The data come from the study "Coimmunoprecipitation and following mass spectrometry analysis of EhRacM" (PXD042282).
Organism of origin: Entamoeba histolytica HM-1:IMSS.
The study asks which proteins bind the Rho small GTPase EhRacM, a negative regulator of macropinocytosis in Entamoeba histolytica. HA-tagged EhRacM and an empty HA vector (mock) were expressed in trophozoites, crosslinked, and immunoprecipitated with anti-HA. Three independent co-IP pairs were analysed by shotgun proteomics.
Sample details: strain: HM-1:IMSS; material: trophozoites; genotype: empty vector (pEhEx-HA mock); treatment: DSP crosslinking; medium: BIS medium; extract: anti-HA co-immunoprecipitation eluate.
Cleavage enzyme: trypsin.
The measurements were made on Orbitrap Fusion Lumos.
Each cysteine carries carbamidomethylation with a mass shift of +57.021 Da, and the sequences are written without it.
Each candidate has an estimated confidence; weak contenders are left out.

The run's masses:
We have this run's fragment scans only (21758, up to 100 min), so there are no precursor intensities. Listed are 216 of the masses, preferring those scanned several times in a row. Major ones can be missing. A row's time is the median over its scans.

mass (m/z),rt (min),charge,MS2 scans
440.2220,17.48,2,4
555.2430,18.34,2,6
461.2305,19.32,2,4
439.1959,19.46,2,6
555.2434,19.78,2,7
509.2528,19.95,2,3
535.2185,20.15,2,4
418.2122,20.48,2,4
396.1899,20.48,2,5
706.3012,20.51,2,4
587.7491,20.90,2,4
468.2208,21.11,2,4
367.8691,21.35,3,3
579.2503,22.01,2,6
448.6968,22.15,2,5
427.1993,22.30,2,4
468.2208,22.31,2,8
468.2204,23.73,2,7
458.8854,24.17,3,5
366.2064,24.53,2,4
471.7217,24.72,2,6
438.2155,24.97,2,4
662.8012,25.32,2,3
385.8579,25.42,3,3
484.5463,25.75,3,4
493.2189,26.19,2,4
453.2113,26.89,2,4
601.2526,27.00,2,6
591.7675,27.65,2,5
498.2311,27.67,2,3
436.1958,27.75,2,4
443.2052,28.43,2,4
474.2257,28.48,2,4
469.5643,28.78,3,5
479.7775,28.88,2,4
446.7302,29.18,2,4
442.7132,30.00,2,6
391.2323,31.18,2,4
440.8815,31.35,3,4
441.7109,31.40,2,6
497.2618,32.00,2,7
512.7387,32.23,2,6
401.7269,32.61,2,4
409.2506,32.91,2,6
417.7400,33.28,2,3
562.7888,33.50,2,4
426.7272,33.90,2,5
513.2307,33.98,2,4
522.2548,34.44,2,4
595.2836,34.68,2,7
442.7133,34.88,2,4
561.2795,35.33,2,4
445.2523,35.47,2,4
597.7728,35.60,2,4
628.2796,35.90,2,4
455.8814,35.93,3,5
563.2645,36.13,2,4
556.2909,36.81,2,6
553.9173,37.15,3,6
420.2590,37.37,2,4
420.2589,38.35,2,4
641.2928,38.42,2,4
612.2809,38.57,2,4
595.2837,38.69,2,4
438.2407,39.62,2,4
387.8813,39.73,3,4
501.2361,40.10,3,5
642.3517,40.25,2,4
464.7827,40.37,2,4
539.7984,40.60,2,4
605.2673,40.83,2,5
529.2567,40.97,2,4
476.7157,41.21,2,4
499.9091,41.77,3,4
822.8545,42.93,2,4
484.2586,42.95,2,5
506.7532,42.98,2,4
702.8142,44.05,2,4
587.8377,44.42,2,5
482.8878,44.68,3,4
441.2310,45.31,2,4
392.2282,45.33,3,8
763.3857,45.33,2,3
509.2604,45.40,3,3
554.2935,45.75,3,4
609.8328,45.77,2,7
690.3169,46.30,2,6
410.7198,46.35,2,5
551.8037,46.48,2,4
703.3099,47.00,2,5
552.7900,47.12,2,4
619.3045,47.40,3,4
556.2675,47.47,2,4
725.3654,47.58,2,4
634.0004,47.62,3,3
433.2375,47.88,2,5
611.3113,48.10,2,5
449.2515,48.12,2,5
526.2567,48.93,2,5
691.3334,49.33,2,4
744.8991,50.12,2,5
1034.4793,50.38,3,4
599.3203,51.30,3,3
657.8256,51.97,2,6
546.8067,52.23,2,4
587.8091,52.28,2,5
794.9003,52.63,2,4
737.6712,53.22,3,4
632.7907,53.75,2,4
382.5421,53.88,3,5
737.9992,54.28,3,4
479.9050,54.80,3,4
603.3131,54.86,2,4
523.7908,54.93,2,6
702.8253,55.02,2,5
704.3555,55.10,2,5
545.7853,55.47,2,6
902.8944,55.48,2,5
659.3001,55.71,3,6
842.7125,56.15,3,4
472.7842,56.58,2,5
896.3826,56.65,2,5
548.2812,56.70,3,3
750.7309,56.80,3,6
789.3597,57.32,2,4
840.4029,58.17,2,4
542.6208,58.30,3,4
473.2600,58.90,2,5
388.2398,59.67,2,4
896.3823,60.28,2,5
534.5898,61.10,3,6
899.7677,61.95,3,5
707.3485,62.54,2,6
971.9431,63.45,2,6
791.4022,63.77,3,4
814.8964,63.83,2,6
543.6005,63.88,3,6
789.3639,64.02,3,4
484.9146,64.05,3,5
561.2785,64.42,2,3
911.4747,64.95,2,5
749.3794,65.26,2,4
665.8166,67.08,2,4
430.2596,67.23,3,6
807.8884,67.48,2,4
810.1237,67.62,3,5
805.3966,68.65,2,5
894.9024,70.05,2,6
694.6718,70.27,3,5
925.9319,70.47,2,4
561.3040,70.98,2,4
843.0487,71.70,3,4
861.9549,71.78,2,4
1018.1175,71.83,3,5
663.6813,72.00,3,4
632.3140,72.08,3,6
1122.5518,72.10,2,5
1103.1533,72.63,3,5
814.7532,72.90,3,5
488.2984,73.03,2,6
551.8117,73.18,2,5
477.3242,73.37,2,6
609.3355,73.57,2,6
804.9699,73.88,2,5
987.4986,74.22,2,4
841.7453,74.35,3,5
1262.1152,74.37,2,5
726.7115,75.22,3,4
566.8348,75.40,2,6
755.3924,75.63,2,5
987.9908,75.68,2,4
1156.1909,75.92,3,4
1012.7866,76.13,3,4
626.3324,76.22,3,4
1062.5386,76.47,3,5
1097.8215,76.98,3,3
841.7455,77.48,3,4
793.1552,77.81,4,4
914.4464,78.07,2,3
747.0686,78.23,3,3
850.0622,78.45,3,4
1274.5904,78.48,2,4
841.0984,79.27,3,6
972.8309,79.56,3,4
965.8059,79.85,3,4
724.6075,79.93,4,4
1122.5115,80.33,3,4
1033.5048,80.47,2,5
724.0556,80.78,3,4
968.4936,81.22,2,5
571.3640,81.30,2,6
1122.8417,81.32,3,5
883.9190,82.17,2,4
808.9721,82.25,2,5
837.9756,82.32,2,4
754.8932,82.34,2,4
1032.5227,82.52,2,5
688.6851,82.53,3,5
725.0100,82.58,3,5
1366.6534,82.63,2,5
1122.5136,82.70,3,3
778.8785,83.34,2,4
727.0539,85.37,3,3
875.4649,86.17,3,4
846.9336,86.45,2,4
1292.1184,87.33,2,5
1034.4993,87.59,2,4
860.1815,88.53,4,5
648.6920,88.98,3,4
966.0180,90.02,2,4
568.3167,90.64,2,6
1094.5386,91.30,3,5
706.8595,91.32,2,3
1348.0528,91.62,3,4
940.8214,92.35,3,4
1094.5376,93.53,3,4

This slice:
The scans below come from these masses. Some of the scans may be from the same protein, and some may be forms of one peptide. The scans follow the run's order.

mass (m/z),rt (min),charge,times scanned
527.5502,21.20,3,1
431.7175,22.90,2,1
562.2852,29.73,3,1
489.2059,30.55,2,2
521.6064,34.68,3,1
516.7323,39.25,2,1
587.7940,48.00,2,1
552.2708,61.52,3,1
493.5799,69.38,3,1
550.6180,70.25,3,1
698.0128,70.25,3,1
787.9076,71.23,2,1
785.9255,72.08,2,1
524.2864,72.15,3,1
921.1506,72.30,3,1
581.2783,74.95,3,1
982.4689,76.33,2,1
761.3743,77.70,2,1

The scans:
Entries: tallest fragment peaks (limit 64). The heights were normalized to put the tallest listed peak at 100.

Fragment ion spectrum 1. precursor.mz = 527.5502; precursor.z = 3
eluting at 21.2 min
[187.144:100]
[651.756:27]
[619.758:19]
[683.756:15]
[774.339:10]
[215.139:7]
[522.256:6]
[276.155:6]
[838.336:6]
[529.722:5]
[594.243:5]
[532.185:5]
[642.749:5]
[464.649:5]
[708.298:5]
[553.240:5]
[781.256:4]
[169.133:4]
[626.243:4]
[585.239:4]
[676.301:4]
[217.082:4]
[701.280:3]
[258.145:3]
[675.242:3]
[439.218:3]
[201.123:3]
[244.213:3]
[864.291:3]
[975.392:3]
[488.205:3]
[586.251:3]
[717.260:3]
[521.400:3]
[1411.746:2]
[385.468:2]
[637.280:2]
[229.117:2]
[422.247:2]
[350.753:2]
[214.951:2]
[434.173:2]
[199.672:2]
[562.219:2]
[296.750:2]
Best match: TIDEM[Oxidation]HHDM[Oxidation]YEK
Est. probability: 99%
Fragment assignments: a2 = 187.144 | y10-CH4SO++ = 651.756 | y10++ = 683.756 | y6-CH4SO = 774.339 | b2 = 215.139 | y4-CH4SO = 522.256 | y2 = 276.155 | y6 = 838.336 | y9-CH4SO++ = 594.243 | y9++ = 626.243 | y5 = 701.280 | y2-H2O = 258.145 | y10-NH3++ = 675.242 | y3 = 439.218 | internal-ID-CO = 201.123 | y7 = 975.392 | y7++ = 488.205 | y4 = 586.251 | y5-CH4SO = 637.280 | internal-ID = 229.117

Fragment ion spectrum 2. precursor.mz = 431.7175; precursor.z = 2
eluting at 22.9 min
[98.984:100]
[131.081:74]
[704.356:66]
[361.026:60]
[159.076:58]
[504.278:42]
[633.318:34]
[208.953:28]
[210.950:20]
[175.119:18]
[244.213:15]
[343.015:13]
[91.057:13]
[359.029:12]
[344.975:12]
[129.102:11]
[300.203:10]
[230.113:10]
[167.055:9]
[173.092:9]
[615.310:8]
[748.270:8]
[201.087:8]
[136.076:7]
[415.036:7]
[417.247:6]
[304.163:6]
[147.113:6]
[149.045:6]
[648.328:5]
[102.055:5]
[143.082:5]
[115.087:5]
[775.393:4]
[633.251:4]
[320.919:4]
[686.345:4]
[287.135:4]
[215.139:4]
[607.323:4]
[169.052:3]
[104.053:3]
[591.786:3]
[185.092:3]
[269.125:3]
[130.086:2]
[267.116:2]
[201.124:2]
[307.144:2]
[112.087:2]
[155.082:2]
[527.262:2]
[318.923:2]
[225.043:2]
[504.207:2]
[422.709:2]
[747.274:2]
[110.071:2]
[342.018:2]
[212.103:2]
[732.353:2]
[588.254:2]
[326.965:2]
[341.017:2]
Best match: SAAESIER
Est. probability: 99%
Fragment assignments: a2 = 131.081 | y6 = 704.356 | b2 = 159.076 | y4 = 504.278 | y5 = 633.318 | y1 = 175.119 | b3 = 230.113 | internal-AE-CO = 173.092 | y5-H2O = 615.310 | internal-AE = 201.087 | y3 = 417.247 | y2 = 304.163 | imm E = 102.055 | internal-AA = 143.082 | internal-AA-CO = 115.087 | y7 = 775.393 | y6-H2O = 686.345 | y2-NH3 = 287.135 | internal-SI = 201.124 | imm R-NH3 = 112.087 | precursor-H2O++ = 422.709 | b3-H2O = 212.103

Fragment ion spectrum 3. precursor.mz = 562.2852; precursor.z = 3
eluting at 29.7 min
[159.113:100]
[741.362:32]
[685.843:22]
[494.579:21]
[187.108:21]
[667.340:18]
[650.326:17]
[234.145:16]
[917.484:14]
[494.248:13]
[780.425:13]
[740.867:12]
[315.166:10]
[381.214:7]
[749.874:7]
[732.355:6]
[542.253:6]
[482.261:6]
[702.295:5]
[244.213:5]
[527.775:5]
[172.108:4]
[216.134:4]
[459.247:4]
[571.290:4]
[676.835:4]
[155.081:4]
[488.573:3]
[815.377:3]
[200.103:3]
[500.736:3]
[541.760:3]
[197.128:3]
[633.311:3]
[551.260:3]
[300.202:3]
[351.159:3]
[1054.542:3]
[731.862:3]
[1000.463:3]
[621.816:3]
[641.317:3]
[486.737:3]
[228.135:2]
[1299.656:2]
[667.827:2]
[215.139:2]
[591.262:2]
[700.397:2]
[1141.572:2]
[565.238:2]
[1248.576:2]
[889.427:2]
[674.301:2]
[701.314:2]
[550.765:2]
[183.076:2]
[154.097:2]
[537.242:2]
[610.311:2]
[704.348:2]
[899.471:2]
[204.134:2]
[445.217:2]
Best match: SVQAGTSHHLGQTFSK
Est. probability: 99%
Fragment assignments: a2 = 159.113 | y14-NH3++ = 741.362 | y13++ = 685.843 | b2 = 187.108 | y6 = 667.340 | y12++ = 650.326 | y2 = 234.145 | y8 = 917.484 | y7 = 780.425 | y14-H2O++ = 740.867 | b3 = 315.166 | y3 = 381.214 | y14++ = 749.874 | y4 = 482.261 | y9++ = 527.775 | internal-QA-CO = 172.108 | y2-H2O = 216.134 | y8++ = 459.247 | y10++ = 571.290 | y13-H2O++ = 676.835 | internal-QA = 200.103 | y9 = 1054.542 | y11++ = 621.816 | y12-H2O++ = 641.317 | internal-VQ = 228.135 | y12 = 1299.656 | y10 = 1141.572 | y8-H2O = 899.471

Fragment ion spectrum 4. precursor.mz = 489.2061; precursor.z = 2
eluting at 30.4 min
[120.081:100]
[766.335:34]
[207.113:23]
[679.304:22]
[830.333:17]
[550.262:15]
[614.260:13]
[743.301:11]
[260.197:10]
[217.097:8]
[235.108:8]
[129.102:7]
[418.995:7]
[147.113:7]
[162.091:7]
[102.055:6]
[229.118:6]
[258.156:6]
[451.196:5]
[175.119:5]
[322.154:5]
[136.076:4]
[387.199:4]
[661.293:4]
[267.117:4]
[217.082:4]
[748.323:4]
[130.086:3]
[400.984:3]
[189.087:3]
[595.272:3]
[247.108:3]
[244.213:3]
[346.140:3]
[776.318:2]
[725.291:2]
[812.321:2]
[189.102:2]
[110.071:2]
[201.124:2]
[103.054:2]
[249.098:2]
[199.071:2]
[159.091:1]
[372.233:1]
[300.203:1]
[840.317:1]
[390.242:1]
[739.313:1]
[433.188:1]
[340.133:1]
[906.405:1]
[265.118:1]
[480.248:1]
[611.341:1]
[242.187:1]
Best match: FSEYEM[Oxidation]R
Est. probability: 99%
Fragment assignments: imm F = 120.081 | y6-CH4SO = 766.335 | a2 = 207.113 | y5-CH4SO = 679.304 | y6 = 830.333 | y4-CH4SO = 550.262 | y4 = 614.260 | y5 = 743.301 | b2-H2O = 217.097 | b2 = 235.108 | imm E = 102.055 | y2-CH4SO = 258.156 | y3 = 451.196 | y1 = 175.119 | y2 = 322.154 | imm Y = 136.076 | y3-CH4SO = 387.199 | internal-SE = 217.082 | internal-SE-CO = 189.087 | b3-H2O = 346.140 | y5-H2O = 725.291 | y6-H2O = 812.321 | internal-SE-H2O = 199.071 | y3-H2O = 433.188

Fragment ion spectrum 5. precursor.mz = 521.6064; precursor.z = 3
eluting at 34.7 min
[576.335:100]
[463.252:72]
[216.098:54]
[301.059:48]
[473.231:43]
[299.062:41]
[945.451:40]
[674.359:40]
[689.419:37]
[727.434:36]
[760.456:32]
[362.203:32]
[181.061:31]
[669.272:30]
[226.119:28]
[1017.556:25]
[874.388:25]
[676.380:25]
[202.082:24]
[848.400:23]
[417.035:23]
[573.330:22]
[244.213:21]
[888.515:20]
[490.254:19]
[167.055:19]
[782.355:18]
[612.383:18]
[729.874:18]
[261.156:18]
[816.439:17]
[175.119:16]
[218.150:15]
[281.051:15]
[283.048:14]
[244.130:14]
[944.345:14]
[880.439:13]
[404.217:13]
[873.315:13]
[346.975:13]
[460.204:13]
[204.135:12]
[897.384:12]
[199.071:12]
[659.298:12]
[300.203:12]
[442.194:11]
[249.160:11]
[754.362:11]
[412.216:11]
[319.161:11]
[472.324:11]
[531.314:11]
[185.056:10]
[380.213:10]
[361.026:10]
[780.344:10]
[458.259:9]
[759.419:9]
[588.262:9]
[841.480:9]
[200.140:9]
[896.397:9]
Best match: SQSDKEQAILTGSAK
Est. probability: 99%
Fragment assignments: y6 = 576.335 | y5 = 463.252 | b2 = 216.098 | y13++ = 674.359 | y7 = 689.419 | y8 = 760.456 | y4 = 362.203 | y10 = 1017.556 | b8 = 874.388 | y11++ = 573.330 | y9 = 888.515 | y14-NH3++ = 729.874 | y2 = 218.150 | internal-SDKE = 460.204 | b2-NH3 = 199.071 | y2-H2O = 200.140

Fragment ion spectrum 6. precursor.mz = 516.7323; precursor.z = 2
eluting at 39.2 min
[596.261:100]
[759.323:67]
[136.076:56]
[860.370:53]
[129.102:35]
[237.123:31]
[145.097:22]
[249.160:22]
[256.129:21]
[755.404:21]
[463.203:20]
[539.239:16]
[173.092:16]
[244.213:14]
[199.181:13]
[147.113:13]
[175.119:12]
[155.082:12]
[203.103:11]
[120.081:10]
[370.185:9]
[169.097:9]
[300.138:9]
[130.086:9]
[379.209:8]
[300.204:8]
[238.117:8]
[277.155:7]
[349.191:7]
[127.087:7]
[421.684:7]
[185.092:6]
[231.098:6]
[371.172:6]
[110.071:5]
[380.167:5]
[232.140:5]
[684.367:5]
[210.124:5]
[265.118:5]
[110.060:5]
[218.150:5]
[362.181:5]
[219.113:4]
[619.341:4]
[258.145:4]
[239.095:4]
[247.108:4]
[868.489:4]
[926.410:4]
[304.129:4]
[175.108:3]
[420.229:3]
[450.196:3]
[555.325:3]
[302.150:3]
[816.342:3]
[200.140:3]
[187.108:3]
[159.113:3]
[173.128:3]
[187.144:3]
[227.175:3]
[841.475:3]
Best match: ATTYGCFGR
Est. probability: 99%
Fragment assignments: y5 = 596.261 | y6 = 759.323 | imm Y = 136.076 | y7 = 860.370 | internal-TY-CO = 237.123 | a2 = 145.097 | b3-H2O = 256.129 | y4 = 539.239 | b2 = 173.092 | y1 = 175.119 | b2-H2O = 155.082 | internal-TT = 203.103 | imm F = 120.081 | y3 = 379.209 | y7-H2O++ = 421.684 | internal-TT-H2O = 185.092 | y6++ = 380.167 | y2 = 232.140 | internal-TY = 265.118 | y3-NH3 = 362.181 | internal-TY-H2O = 247.108 | internal-TT-CO = 175.108
Probable co-eluting peptide: YLAELTGHK (2+), giving y1 = 147.113 | b2 = 277.155 | y5 = 555.325 | y6 = 684.367 | y7 = 755.404 | y8 = 868.489

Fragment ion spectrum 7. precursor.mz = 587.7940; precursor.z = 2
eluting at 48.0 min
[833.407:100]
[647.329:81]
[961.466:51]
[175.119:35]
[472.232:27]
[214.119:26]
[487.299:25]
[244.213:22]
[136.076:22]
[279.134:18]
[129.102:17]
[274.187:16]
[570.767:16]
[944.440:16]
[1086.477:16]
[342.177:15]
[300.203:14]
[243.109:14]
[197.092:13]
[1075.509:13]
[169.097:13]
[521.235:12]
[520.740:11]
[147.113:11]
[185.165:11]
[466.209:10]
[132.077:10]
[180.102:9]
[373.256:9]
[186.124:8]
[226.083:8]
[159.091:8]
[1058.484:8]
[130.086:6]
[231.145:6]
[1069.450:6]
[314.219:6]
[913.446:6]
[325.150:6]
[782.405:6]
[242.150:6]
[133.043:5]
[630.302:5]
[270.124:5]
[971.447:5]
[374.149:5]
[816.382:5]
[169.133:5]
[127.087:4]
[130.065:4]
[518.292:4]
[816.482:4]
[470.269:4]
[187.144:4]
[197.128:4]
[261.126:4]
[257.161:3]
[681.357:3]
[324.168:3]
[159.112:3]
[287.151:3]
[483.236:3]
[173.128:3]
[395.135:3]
Best match: VNQWCNVVR
Est. probability: 99%
Fragment assignments: y6 = 833.407 | y5 = 647.329 | y7 = 961.466 | y1 = 175.119 | b2 = 214.119 | y4 = 487.299 | y2 = 274.187 | y7-NH3 = 944.440 | b3 = 342.177 | internal-NQ = 243.109 | b2-NH3 = 197.092 | y8 = 1075.509 | y3 = 373.256 | a2 = 186.124 | imm W = 159.091 | y8-NH3 = 1058.484 | b3-NH3 = 325.150 | imm C(cam) = 133.043 | y5-NH3 = 630.302 | internal-CNV = 374.149 | y6-NH3 = 816.382 | y4-NH3 = 470.269 | y2-NH3 = 257.161 | y5++ = 324.168

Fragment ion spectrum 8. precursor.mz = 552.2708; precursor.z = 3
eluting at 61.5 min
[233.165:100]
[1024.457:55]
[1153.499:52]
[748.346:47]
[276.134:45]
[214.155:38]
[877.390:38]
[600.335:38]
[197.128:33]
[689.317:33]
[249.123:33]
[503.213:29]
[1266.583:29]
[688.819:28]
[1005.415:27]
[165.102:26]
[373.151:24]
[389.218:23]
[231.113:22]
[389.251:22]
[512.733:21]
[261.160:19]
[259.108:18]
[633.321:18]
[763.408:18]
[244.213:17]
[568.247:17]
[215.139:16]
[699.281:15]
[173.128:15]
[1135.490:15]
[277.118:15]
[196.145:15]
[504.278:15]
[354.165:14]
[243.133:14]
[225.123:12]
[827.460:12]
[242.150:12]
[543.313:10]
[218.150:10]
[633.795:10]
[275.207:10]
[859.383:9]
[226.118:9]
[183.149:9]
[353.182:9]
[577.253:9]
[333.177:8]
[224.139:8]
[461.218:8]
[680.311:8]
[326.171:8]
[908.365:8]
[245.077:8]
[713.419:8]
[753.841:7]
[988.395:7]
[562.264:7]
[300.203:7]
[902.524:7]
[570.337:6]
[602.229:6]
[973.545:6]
Best match: LFQIEFEDEDNKK
Est. probability: 99%
Fragment assignments: a2 = 233.165 | y8 = 1024.457 | y9 = 1153.499 | y6 = 748.346 | internal-FQ = 276.134 | internal-QI-CO = 214.155 | y7 = 877.390 | y11-NH3++ = 689.317 | internal-EF-CO = 249.123 | y10 = 1266.583 | y11-H2O++ = 688.819 | b3 = 389.218 | y3 = 389.251 | y8++ = 512.733 | b2 = 261.160 | internal-EF-H2O = 259.108 | y5 = 633.321 | y9-H2O++ = 568.247 | internal-IE-CO = 215.139 | y9-H2O = 1135.490 | internal-EF = 277.118 | y4 = 504.278 | internal-IE = 243.133 | internal-IE-H2O = 225.123 | internal-QI = 242.150 | y10++ = 633.795 | y2 = 275.207 | y7-H2O = 859.383 | y9++ = 577.253 | internal-ED = 245.077

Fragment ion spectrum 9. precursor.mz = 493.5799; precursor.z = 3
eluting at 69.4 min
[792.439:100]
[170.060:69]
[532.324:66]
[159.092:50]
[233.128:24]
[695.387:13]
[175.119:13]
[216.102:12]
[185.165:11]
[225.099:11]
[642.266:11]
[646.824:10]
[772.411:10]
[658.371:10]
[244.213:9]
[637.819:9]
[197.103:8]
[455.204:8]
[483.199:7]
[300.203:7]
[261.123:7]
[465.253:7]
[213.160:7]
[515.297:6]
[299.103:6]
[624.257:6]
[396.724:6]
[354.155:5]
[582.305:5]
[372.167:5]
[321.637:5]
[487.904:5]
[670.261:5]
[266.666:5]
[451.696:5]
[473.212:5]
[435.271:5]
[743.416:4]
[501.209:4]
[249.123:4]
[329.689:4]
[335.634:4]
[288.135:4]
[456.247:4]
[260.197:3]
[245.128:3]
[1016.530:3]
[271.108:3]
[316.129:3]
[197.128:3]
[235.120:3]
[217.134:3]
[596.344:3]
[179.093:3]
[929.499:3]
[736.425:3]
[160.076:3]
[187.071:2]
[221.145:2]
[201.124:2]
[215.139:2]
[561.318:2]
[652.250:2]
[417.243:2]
Best match: WEFSHPYPFIR
Est. probability: 99%
Fragment assignments: y6 = 792.439 | y4 = 532.324 | imm W = 159.092 | internal-PY-CO = 233.128 | y5 = 695.387 | y1 = 175.119 | internal-SH = 225.099 | y10++ = 646.824 | y10-H2O++ = 637.819 | internal-SH-CO = 197.103 | internal-PY = 261.123 | y7++ = 465.253 | y4-NH3 = 515.297 | y6++ = 396.724 | internal-FSH-H2O = 354.155 | y9++ = 582.305 | internal-FSH = 372.167 | precursor-NH3+++ = 487.904 | y4++ = 266.666 | y3 = 435.271 | internal-EFSH = 501.209 | a2 = 288.135 | internal-PF = 245.128 | y8 = 1016.530 | b2 = 316.129 | internal-HP = 235.120 | internal-PF-CO = 217.134 | y7 = 929.499

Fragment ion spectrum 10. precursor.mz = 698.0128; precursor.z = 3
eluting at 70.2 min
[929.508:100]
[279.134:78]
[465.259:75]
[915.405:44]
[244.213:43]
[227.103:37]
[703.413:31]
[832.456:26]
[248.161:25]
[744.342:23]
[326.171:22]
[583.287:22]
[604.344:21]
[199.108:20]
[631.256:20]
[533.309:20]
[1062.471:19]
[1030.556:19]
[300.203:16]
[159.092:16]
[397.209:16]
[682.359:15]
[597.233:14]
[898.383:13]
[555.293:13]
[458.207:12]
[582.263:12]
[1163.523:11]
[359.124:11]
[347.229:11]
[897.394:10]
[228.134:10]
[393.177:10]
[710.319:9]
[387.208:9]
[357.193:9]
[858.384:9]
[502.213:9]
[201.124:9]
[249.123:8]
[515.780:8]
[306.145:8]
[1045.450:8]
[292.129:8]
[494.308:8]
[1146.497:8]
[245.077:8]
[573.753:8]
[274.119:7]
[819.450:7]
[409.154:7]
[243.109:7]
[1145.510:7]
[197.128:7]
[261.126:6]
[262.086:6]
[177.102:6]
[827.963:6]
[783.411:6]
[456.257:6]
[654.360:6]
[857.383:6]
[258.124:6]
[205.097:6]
Best match: KEEDELNGFTPEVAWVTK
Est. probability: 99%
Fragment assignments: y8 = 929.508 | y8++ = 465.259 | b8 = 915.405 | internal-PE = 227.103 | y6 = 703.413 | y7 = 832.456 | y2 = 248.161 | b6 = 744.342 | internal-PEV = 326.171 | internal-PEVAW = 583.287 | y5 = 604.344 | internal-TP = 199.108 | b5 = 631.256 | y4 = 533.309 | b9 = 1062.471 | y9 = 1030.556 | imm W = 159.092 | internal-PEVA = 397.209 | internal-PEVAWV = 682.359 | b8-NH3 = 898.383 | b8++ = 458.207 | b10++ = 582.263 | b10 = 1163.523 | y3 = 347.229 | b8-H2O = 897.394 | internal-LN = 228.134 | internal-VAW = 357.193 | b7 = 858.384 | b4 = 502.213 | internal-VT = 201.124 | internal-FT = 249.123 | y9++ = 515.780 | internal-GFT = 306.145 | b9-NH3 = 1045.450 | b10-NH3 = 1146.497 | internal-ED = 245.077 | b10-NH3++ = 573.753 | b10-H2O = 1145.510 | internal-GF-CO = 177.102 | y8-H2O++ = 456.257 | internal-AW = 258.124 | internal-GF = 205.097

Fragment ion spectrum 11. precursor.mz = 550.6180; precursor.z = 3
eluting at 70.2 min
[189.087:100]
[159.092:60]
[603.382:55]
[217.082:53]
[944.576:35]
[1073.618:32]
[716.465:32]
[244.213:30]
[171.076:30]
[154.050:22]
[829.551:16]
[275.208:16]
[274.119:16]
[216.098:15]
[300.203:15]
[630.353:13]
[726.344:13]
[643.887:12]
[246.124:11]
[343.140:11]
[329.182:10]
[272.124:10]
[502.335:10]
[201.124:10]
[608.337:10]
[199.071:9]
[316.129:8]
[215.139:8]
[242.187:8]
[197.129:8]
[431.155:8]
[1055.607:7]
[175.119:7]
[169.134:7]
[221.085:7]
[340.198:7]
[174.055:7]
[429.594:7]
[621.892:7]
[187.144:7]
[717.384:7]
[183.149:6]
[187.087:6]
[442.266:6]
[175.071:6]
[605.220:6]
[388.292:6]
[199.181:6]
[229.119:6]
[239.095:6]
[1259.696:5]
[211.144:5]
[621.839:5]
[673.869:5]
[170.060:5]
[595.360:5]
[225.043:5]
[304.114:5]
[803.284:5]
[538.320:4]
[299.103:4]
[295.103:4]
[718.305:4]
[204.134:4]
Best match: SESSWEDLITNIKK
Est. probability: 99%
Fragment assignments: a2 = 189.087 | imm W = 159.092 | y5 = 603.382 | b2 = 217.082 | y8 = 944.576 | y9 = 1073.618 | y6 = 716.465 | y7 = 829.551 | y2 = 275.208 | internal-SW = 274.119 | internal-TN = 216.098 | y10++ = 630.353 | internal-SW-CO = 246.124 | internal-ITN = 329.182 | y4 = 502.335 | internal-DL-CO = 201.124 | b2-H2O = 199.071 | internal-WE = 316.129 | internal-IT = 215.139 | internal-IK = 242.187 | internal-IT-H2O = 197.129 | internal-WED = 431.155 | y9-H2O = 1055.607 | internal-IT-CO = 187.144 | y12++ = 717.384 | internal-LITN = 442.266 | internal-SS = 175.071 | y3 = 388.292 | internal-DL = 229.119 | y10 = 1259.696 | y10-NH3++ = 621.839 | y11++ = 673.869 | b3 = 304.114 | b7-H2O = 803.284

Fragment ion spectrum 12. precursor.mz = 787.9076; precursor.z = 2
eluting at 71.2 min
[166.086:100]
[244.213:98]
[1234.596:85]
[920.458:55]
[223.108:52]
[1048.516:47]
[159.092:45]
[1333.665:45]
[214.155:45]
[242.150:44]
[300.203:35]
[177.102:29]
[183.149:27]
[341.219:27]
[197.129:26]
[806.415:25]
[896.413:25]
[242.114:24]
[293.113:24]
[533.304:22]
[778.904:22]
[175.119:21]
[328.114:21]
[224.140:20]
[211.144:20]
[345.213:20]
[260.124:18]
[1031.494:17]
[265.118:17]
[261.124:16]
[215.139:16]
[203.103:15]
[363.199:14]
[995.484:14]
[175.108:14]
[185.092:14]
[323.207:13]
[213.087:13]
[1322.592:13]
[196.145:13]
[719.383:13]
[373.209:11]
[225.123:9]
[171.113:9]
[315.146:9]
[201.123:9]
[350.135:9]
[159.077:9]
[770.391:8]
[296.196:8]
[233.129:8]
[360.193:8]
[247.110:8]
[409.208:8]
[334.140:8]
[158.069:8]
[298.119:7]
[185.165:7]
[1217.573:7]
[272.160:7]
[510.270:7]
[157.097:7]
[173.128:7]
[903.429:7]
Best match: QLVWQNSWGLSTR
Est. probability: 99%
Fragment assignments: y10 = 1234.596 | y8 = 920.458 | y9 = 1048.516 | imm W = 159.092 | y11 = 1333.665 | a2 = 214.155 | b2 = 242.150 | b3 = 341.219 | y7 = 806.415 | y5 = 533.304 | precursor-H2O++ = 778.904 | y1 = 175.119 | b2-H2O = 224.140 | y9-NH3 = 1031.494 | y3 = 363.199 | b3-H2O = 323.207 | y6 = 719.383 | b2-NH3 = 225.123 | internal-GL = 171.113 | internal-WQ = 315.146 | internal-LS = 201.123 | y6++ = 360.193 | y10-NH3 = 1217.573 | b4-NH3 = 510.270 | internal-LS-CO = 173.128 | y8-NH3 = 903.429

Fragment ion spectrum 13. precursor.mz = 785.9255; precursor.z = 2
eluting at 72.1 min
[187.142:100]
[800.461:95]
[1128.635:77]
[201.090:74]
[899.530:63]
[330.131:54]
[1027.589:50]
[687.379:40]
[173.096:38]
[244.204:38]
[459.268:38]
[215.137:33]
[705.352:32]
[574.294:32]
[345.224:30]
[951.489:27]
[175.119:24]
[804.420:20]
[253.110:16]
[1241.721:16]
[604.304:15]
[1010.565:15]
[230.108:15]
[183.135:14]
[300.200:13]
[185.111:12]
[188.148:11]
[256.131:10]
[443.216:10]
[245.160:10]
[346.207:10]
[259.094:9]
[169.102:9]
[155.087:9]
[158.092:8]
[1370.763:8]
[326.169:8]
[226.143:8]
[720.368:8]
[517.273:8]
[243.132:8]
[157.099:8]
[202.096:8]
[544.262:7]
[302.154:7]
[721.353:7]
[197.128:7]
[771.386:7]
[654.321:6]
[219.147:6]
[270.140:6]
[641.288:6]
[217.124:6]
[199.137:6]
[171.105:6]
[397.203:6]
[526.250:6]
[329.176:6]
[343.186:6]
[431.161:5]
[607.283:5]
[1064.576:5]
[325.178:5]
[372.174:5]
Best match: AEELTQVLIDNGIR
Est. probability: 99%
Fragment assignments: y7 = 800.461 | y10 = 1128.635 | b2 = 201.090 | y8 = 899.530 | b3 = 330.131 | y9 = 1027.589 | y6 = 687.379 | y4 = 459.268 | y5 = 574.294 | y3 = 345.224 | y1 = 175.119 | y11 = 1241.721 | y9-NH3 = 1010.565 | b4 = 443.216 | internal-EE = 259.094 | y1-NH3 = 158.092 | y12 = 1370.763 | internal-EL = 243.132 | b5 = 544.262 | b7 = 771.386 | b5-H2O = 526.250 | internal-EEL = 372.174
Probable co-eluting peptide: TLSPAVHDLPFTPTAAHFSPKPISNNDIFVTSGDGLR (5+), giving b2 = 215.137 | y5 = 517.273 | y6 = 604.304 | y7 = 705.352 | y8 = 804.420 | y9 = 951.489 | y10 = 1064.576

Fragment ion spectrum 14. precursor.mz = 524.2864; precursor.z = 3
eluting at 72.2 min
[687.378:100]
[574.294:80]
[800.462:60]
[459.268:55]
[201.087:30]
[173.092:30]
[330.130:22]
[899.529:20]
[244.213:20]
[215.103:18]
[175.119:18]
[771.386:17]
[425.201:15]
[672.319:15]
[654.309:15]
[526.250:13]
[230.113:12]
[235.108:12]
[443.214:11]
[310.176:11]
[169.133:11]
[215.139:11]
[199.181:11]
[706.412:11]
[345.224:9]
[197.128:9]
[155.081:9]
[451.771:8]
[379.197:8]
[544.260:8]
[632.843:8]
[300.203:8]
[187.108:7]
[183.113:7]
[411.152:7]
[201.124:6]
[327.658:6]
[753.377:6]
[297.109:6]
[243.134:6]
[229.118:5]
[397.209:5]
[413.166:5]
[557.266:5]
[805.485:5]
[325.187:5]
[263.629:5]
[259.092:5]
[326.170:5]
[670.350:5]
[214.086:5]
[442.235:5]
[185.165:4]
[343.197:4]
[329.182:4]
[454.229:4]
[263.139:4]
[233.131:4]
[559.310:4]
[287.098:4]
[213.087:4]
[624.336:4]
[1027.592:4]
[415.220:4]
Same neutral mass as scan 13, in a different charge state and at about the same time. Shared peaks include that scan's y1, y3, y4, y5, y6, y7, y8 and y9.
Best match: AEELTQVLIDNGIR
Est. probability: 99%
Fragment assignments: y6 = 687.378 | y5 = 574.294 | y7 = 800.462 | y4 = 459.268 | b2 = 201.087 | a2 = 173.092 | b3 = 330.130 | y8 = 899.529 | y1 = 175.119 | b7 = 771.386 | b4-H2O = 425.201 | b6 = 672.319 | b6-H2O = 654.309 | b5-H2O = 526.250 | internal-TQ = 230.113 | b4 = 443.214 | internal-LT = 215.139 | y3 = 345.224 | internal-LT-H2O = 197.128 | b5 = 544.260 | internal-ID-CO = 201.124 | b7-H2O = 753.377 | internal-EL = 243.134 | internal-ID = 229.118 | y5-NH3 = 557.266 | internal-LTQ-H2O = 325.187 | internal-EE = 259.092 | y6-NH3 = 670.350 | internal-LTQ = 343.197 | internal-TQV = 329.182 | internal-DNG = 287.098 | y9 = 1027.592 | a4 = 415.220

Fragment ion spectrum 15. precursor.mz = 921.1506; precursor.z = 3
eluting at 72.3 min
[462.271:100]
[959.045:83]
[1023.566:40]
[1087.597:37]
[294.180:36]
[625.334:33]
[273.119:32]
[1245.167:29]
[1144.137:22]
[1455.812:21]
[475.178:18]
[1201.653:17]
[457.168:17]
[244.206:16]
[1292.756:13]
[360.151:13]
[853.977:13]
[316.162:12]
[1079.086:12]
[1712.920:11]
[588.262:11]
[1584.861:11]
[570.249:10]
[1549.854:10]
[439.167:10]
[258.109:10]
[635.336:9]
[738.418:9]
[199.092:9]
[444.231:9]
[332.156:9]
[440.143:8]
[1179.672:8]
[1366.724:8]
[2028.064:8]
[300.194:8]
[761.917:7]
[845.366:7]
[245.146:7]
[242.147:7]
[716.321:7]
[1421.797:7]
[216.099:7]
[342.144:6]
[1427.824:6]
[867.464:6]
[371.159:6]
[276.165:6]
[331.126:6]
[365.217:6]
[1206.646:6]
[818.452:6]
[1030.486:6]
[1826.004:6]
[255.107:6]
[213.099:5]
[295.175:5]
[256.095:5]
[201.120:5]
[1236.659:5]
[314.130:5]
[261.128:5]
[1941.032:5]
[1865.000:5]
Best match: SGQSDLQEPIALRPTSETIIYPAFK
Est. probability: 99%
Fragment assignments: y4 = 462.271 | y17++ = 959.045 | y18++ = 1023.566 | y19++ = 1087.597 | y2 = 294.180 | y5 = 625.334 | b3 = 273.119 | y22++ = 1245.167 | y20++ = 1144.137 | b5 = 475.178 | y21++ = 1201.653 | b5-H2O = 457.168 | b4 = 360.151 | y15++ = 853.977 | y19-NH3++ = 1079.086 | b6 = 588.262 | b6-H2O = 570.249 | internal-QE = 258.109 | y11++ = 635.336 | y6 = 738.418 | a4 = 332.156 | y12 = 1366.724 | y13++ = 761.917 | b8 = 845.366 | b7 = 716.321 | internal-QS = 216.099 | b4-H2O = 342.144 | internal-QSD = 331.126 | y3 = 365.217 | y14++ = 818.452 | b3-H2O = 255.107 | b3-NH3 = 256.095 | y22-NH3++ = 1236.659

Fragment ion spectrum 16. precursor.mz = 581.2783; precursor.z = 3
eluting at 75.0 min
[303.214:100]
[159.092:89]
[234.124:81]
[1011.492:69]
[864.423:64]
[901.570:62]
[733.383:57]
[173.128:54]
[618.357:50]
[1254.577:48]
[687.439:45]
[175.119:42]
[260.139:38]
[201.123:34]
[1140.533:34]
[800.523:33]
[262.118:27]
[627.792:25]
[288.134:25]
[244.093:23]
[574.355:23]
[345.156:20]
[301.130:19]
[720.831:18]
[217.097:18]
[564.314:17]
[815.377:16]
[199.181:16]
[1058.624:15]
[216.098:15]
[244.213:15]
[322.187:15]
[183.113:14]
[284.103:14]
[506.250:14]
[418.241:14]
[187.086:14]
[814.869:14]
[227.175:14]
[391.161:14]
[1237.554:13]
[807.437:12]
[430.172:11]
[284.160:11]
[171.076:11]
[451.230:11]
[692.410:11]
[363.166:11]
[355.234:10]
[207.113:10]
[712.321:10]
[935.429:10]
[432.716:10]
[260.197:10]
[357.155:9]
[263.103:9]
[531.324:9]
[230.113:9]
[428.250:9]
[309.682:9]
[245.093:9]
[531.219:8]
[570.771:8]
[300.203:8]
Best match: ISTWNEFMDSLDKR
Est. probability: 99%
Fragment assignments: y2 = 303.214 | imm W = 159.092 | y8 = 1011.492 | y7 = 864.423 | y6 = 733.383 | a2 = 173.128 | y5 = 618.357 | y10 = 1254.577 | y1 = 175.119 | internal-TW-CO = 260.139 | b2 = 201.123 | y9 = 1140.533 | y10++ = 627.792 | internal-TW = 288.134 | internal-NE = 244.093 | internal-WN = 301.130 | y11++ = 720.831 | y13++ iso1 = 815.377 | b2-H2O = 183.113 | y8++ = 506.250 | y3 = 418.241 | y13++ = 814.869 | internal-NEF = 391.161 | y10-NH3 = 1237.554 | internal-WNE = 430.172 | b3-H2O = 284.160 | y11-NH3++ = 712.321 | y7++ = 432.716 | y4 = 531.324 | y5++ = 309.682 | internal-TWNE = 531.219 | y9++ = 570.771
Probable co-eluting peptide: QSFDAFDGNHDGILDKLEFR (4+), giving b2 = 216.098 | y2 = 322.187 | b3 = 363.166 | y3 = 451.230 | y4 = 564.314 | y5 = 692.410 | y6 = 807.437

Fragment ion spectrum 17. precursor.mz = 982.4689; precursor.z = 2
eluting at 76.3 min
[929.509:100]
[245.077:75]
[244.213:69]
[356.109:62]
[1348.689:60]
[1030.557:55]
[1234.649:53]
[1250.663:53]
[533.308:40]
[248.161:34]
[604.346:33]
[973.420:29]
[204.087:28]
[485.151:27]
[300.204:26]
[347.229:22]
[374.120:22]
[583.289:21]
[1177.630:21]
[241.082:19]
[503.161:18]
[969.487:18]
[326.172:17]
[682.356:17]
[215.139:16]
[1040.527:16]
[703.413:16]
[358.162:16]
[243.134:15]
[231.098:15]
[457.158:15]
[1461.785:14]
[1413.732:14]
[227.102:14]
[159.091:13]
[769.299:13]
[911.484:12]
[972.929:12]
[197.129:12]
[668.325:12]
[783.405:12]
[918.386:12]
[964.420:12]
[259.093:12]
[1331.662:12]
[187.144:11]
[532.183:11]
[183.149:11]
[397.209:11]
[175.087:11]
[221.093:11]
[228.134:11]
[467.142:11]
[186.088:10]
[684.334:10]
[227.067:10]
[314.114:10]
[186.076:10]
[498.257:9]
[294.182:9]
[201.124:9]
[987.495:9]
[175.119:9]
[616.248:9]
Relative to scan 10, this peptide measures about 128.09 Da lighter. Shared peaks include that scan's y2, y3, y4, y5, y6, y8 and y9. Shifted by that mass: that scan's b4 to 374.120 (b3 here), b5 to 503.161 (b4 here), b6 to 616.248 (b5 here).
Best match: EEDELNGFTPEVAWVTK
Est. probability: 99%
Fragment assignments: y8 = 929.509 | internal-ED = 245.077 | b3-H2O = 356.109 | y12 = 1348.689 | y9 = 1030.557 | y11 = 1234.649 | y4 = 533.308 | y2 = 248.161 | y5 = 604.346 | b4-H2O = 485.151 | y3 = 347.229 | b3 = 374.120 | internal-PEVAW = 583.289 | y10 = 1177.630 | b2-H2O = 241.082 | b4 = 503.161 | internal-PEV = 326.172 | internal-PEVAWV = 682.356 | internal-EL-CO = 215.139 | y6 = 703.413 | internal-DEL = 358.162 | internal-EL = 243.134 | a2 = 231.098 | y13 = 1461.785 | internal-PE = 227.102 | imm W = 159.091 | b7-H2O = 769.299 | b2 = 259.093 | y12-NH3 = 1331.662 | internal-PEVA = 397.209 | internal-LN = 228.134 | internal-ED-H2O = 227.067 | internal-VT = 201.124 | b5 = 616.248

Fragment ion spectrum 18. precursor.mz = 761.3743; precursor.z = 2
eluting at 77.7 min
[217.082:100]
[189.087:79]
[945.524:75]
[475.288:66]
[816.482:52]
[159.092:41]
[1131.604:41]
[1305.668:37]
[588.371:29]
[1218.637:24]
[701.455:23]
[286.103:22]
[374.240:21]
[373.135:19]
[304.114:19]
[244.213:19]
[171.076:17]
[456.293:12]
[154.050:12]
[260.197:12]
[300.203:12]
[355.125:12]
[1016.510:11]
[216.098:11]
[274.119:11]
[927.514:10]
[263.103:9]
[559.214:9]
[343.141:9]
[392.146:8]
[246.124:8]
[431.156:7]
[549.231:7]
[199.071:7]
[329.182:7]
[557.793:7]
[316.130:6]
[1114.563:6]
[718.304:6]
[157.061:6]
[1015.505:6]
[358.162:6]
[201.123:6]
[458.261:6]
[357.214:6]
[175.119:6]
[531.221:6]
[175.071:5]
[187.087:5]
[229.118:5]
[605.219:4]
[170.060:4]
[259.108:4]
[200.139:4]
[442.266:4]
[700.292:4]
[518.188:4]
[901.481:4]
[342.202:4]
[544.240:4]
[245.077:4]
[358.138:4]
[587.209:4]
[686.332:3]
Compared with scan 11, this peptide measures about 128.10 Da lighter. Recurring here: that scan's b2 and b3. Shifted by that mass: that scan's y3 to 260.197 (y2 here), y4 to 374.240 (y3 here), y5 to 475.288 (y4 here), y6 to 588.371 (y5 here), y7 to 701.455 (y6 here).
Best match: SESSWEDLITNIK
Est. probability: 99%
Fragment assignments: b2 = 217.082 | a2 = 189.087 | y8 = 945.524 | y4 = 475.288 | y7 = 816.482 | imm W = 159.092 | y9 = 1131.604 | y11 = 1305.668 | y5 = 588.371 | y10 = 1218.637 | y6 = 701.455 | b3-H2O = 286.103 | y3 = 374.240 | b4-H2O = 373.135 | b3 = 304.114 | y2 = 260.197 | internal-TN = 216.098 | internal-SW = 274.119 | y8-H2O = 927.514 | b5-H2O = 559.214 | internal-SW-CO = 246.124 | internal-WED = 431.156 | b2-H2O = 199.071 | internal-ITN = 329.182 | y9-NH3++ = 557.793 | internal-WE = 316.130 | internal-SS-H2O = 157.061 | internal-EDL = 358.162 | internal-DL-CO = 201.123 | y4-NH3 = 458.261 | y3-NH3 = 357.214 | internal-SS = 175.071 | internal-DL = 229.118 | internal-LITN = 442.266 | internal-SWED = 518.188 | internal-DLI = 342.202 | internal-WEDL = 544.240 | internal-ED = 245.077

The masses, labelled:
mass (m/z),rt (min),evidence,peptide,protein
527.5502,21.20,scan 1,TIDEM[Oxidation]HHDM[Oxidation]YEK,Proline--tRNA ligase (C4M2G9)
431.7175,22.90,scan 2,SAAESIER,Proline--tRNA ligase (C4M2G9)
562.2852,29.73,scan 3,SVQAGTSHHLGQTFSK,Proline--tRNA ligase (C4M2G9)
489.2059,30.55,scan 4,FSEYEM[Oxidation]R,Proline--tRNA ligase (C4M2G9)
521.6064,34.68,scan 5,SQSDKEQAILTGSAK,Proline--tRNA ligase (C4M2G9)
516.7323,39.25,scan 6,ATTYGCFGR,Proline--tRNA ligase (C4M2G9)
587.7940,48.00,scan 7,VNQWCNVVR,Proline--tRNA ligase (C4M2G9)
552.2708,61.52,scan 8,LFQIEFEDEDNKK,Proline--tRNA ligase (C4M2G9)
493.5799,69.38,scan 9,WEFSHPYPFIR,Proline--tRNA ligase (C4M2G9)
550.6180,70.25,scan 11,SESSWEDLITNIKK,Proline--tRNA ligase (C4M2G9)
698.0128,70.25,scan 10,KEEDELNGFTPEVAWVTK,Proline--tRNA ligase (C4M2G9)
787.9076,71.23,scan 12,QLVWQNSWGLSTR,Proline--tRNA ligase (C4M2G9)
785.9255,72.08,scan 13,AEELTQVLIDNGIR,Proline--tRNA ligase (C4M2G9)
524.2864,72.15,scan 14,AEELTQVLIDNGIR,Proline--tRNA ligase (C4M2G9)
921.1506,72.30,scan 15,SGQSDLQEPIALRPTSETIIYPAFK,Proline--tRNA ligase (C4M2G9)
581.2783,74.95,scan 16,ISTWNEFMDSLDKR,Proline--tRNA ligase (C4M2G9)
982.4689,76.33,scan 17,EEDELNGFTPEVAWVTK,Proline--tRNA ligase (C4M2G9)
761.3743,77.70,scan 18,SESSWEDLITNIK,Proline--tRNA ligase (C4M2G9)

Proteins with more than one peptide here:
- Scans 1, 2, 3, 4, 5, 6, 7, 8, 9, 10, 11, 12, 13, 14, 15, 16, 17 and 18: 17 peptides of Proline--tRNA ligase (EHI_040400, C4M2G9). These scans cover residues 112-154, 167-186, 258-299, 344-357, 372-378, 407-432, 444-457, 478-485, 488-502 and 526-534 of its 536 residues.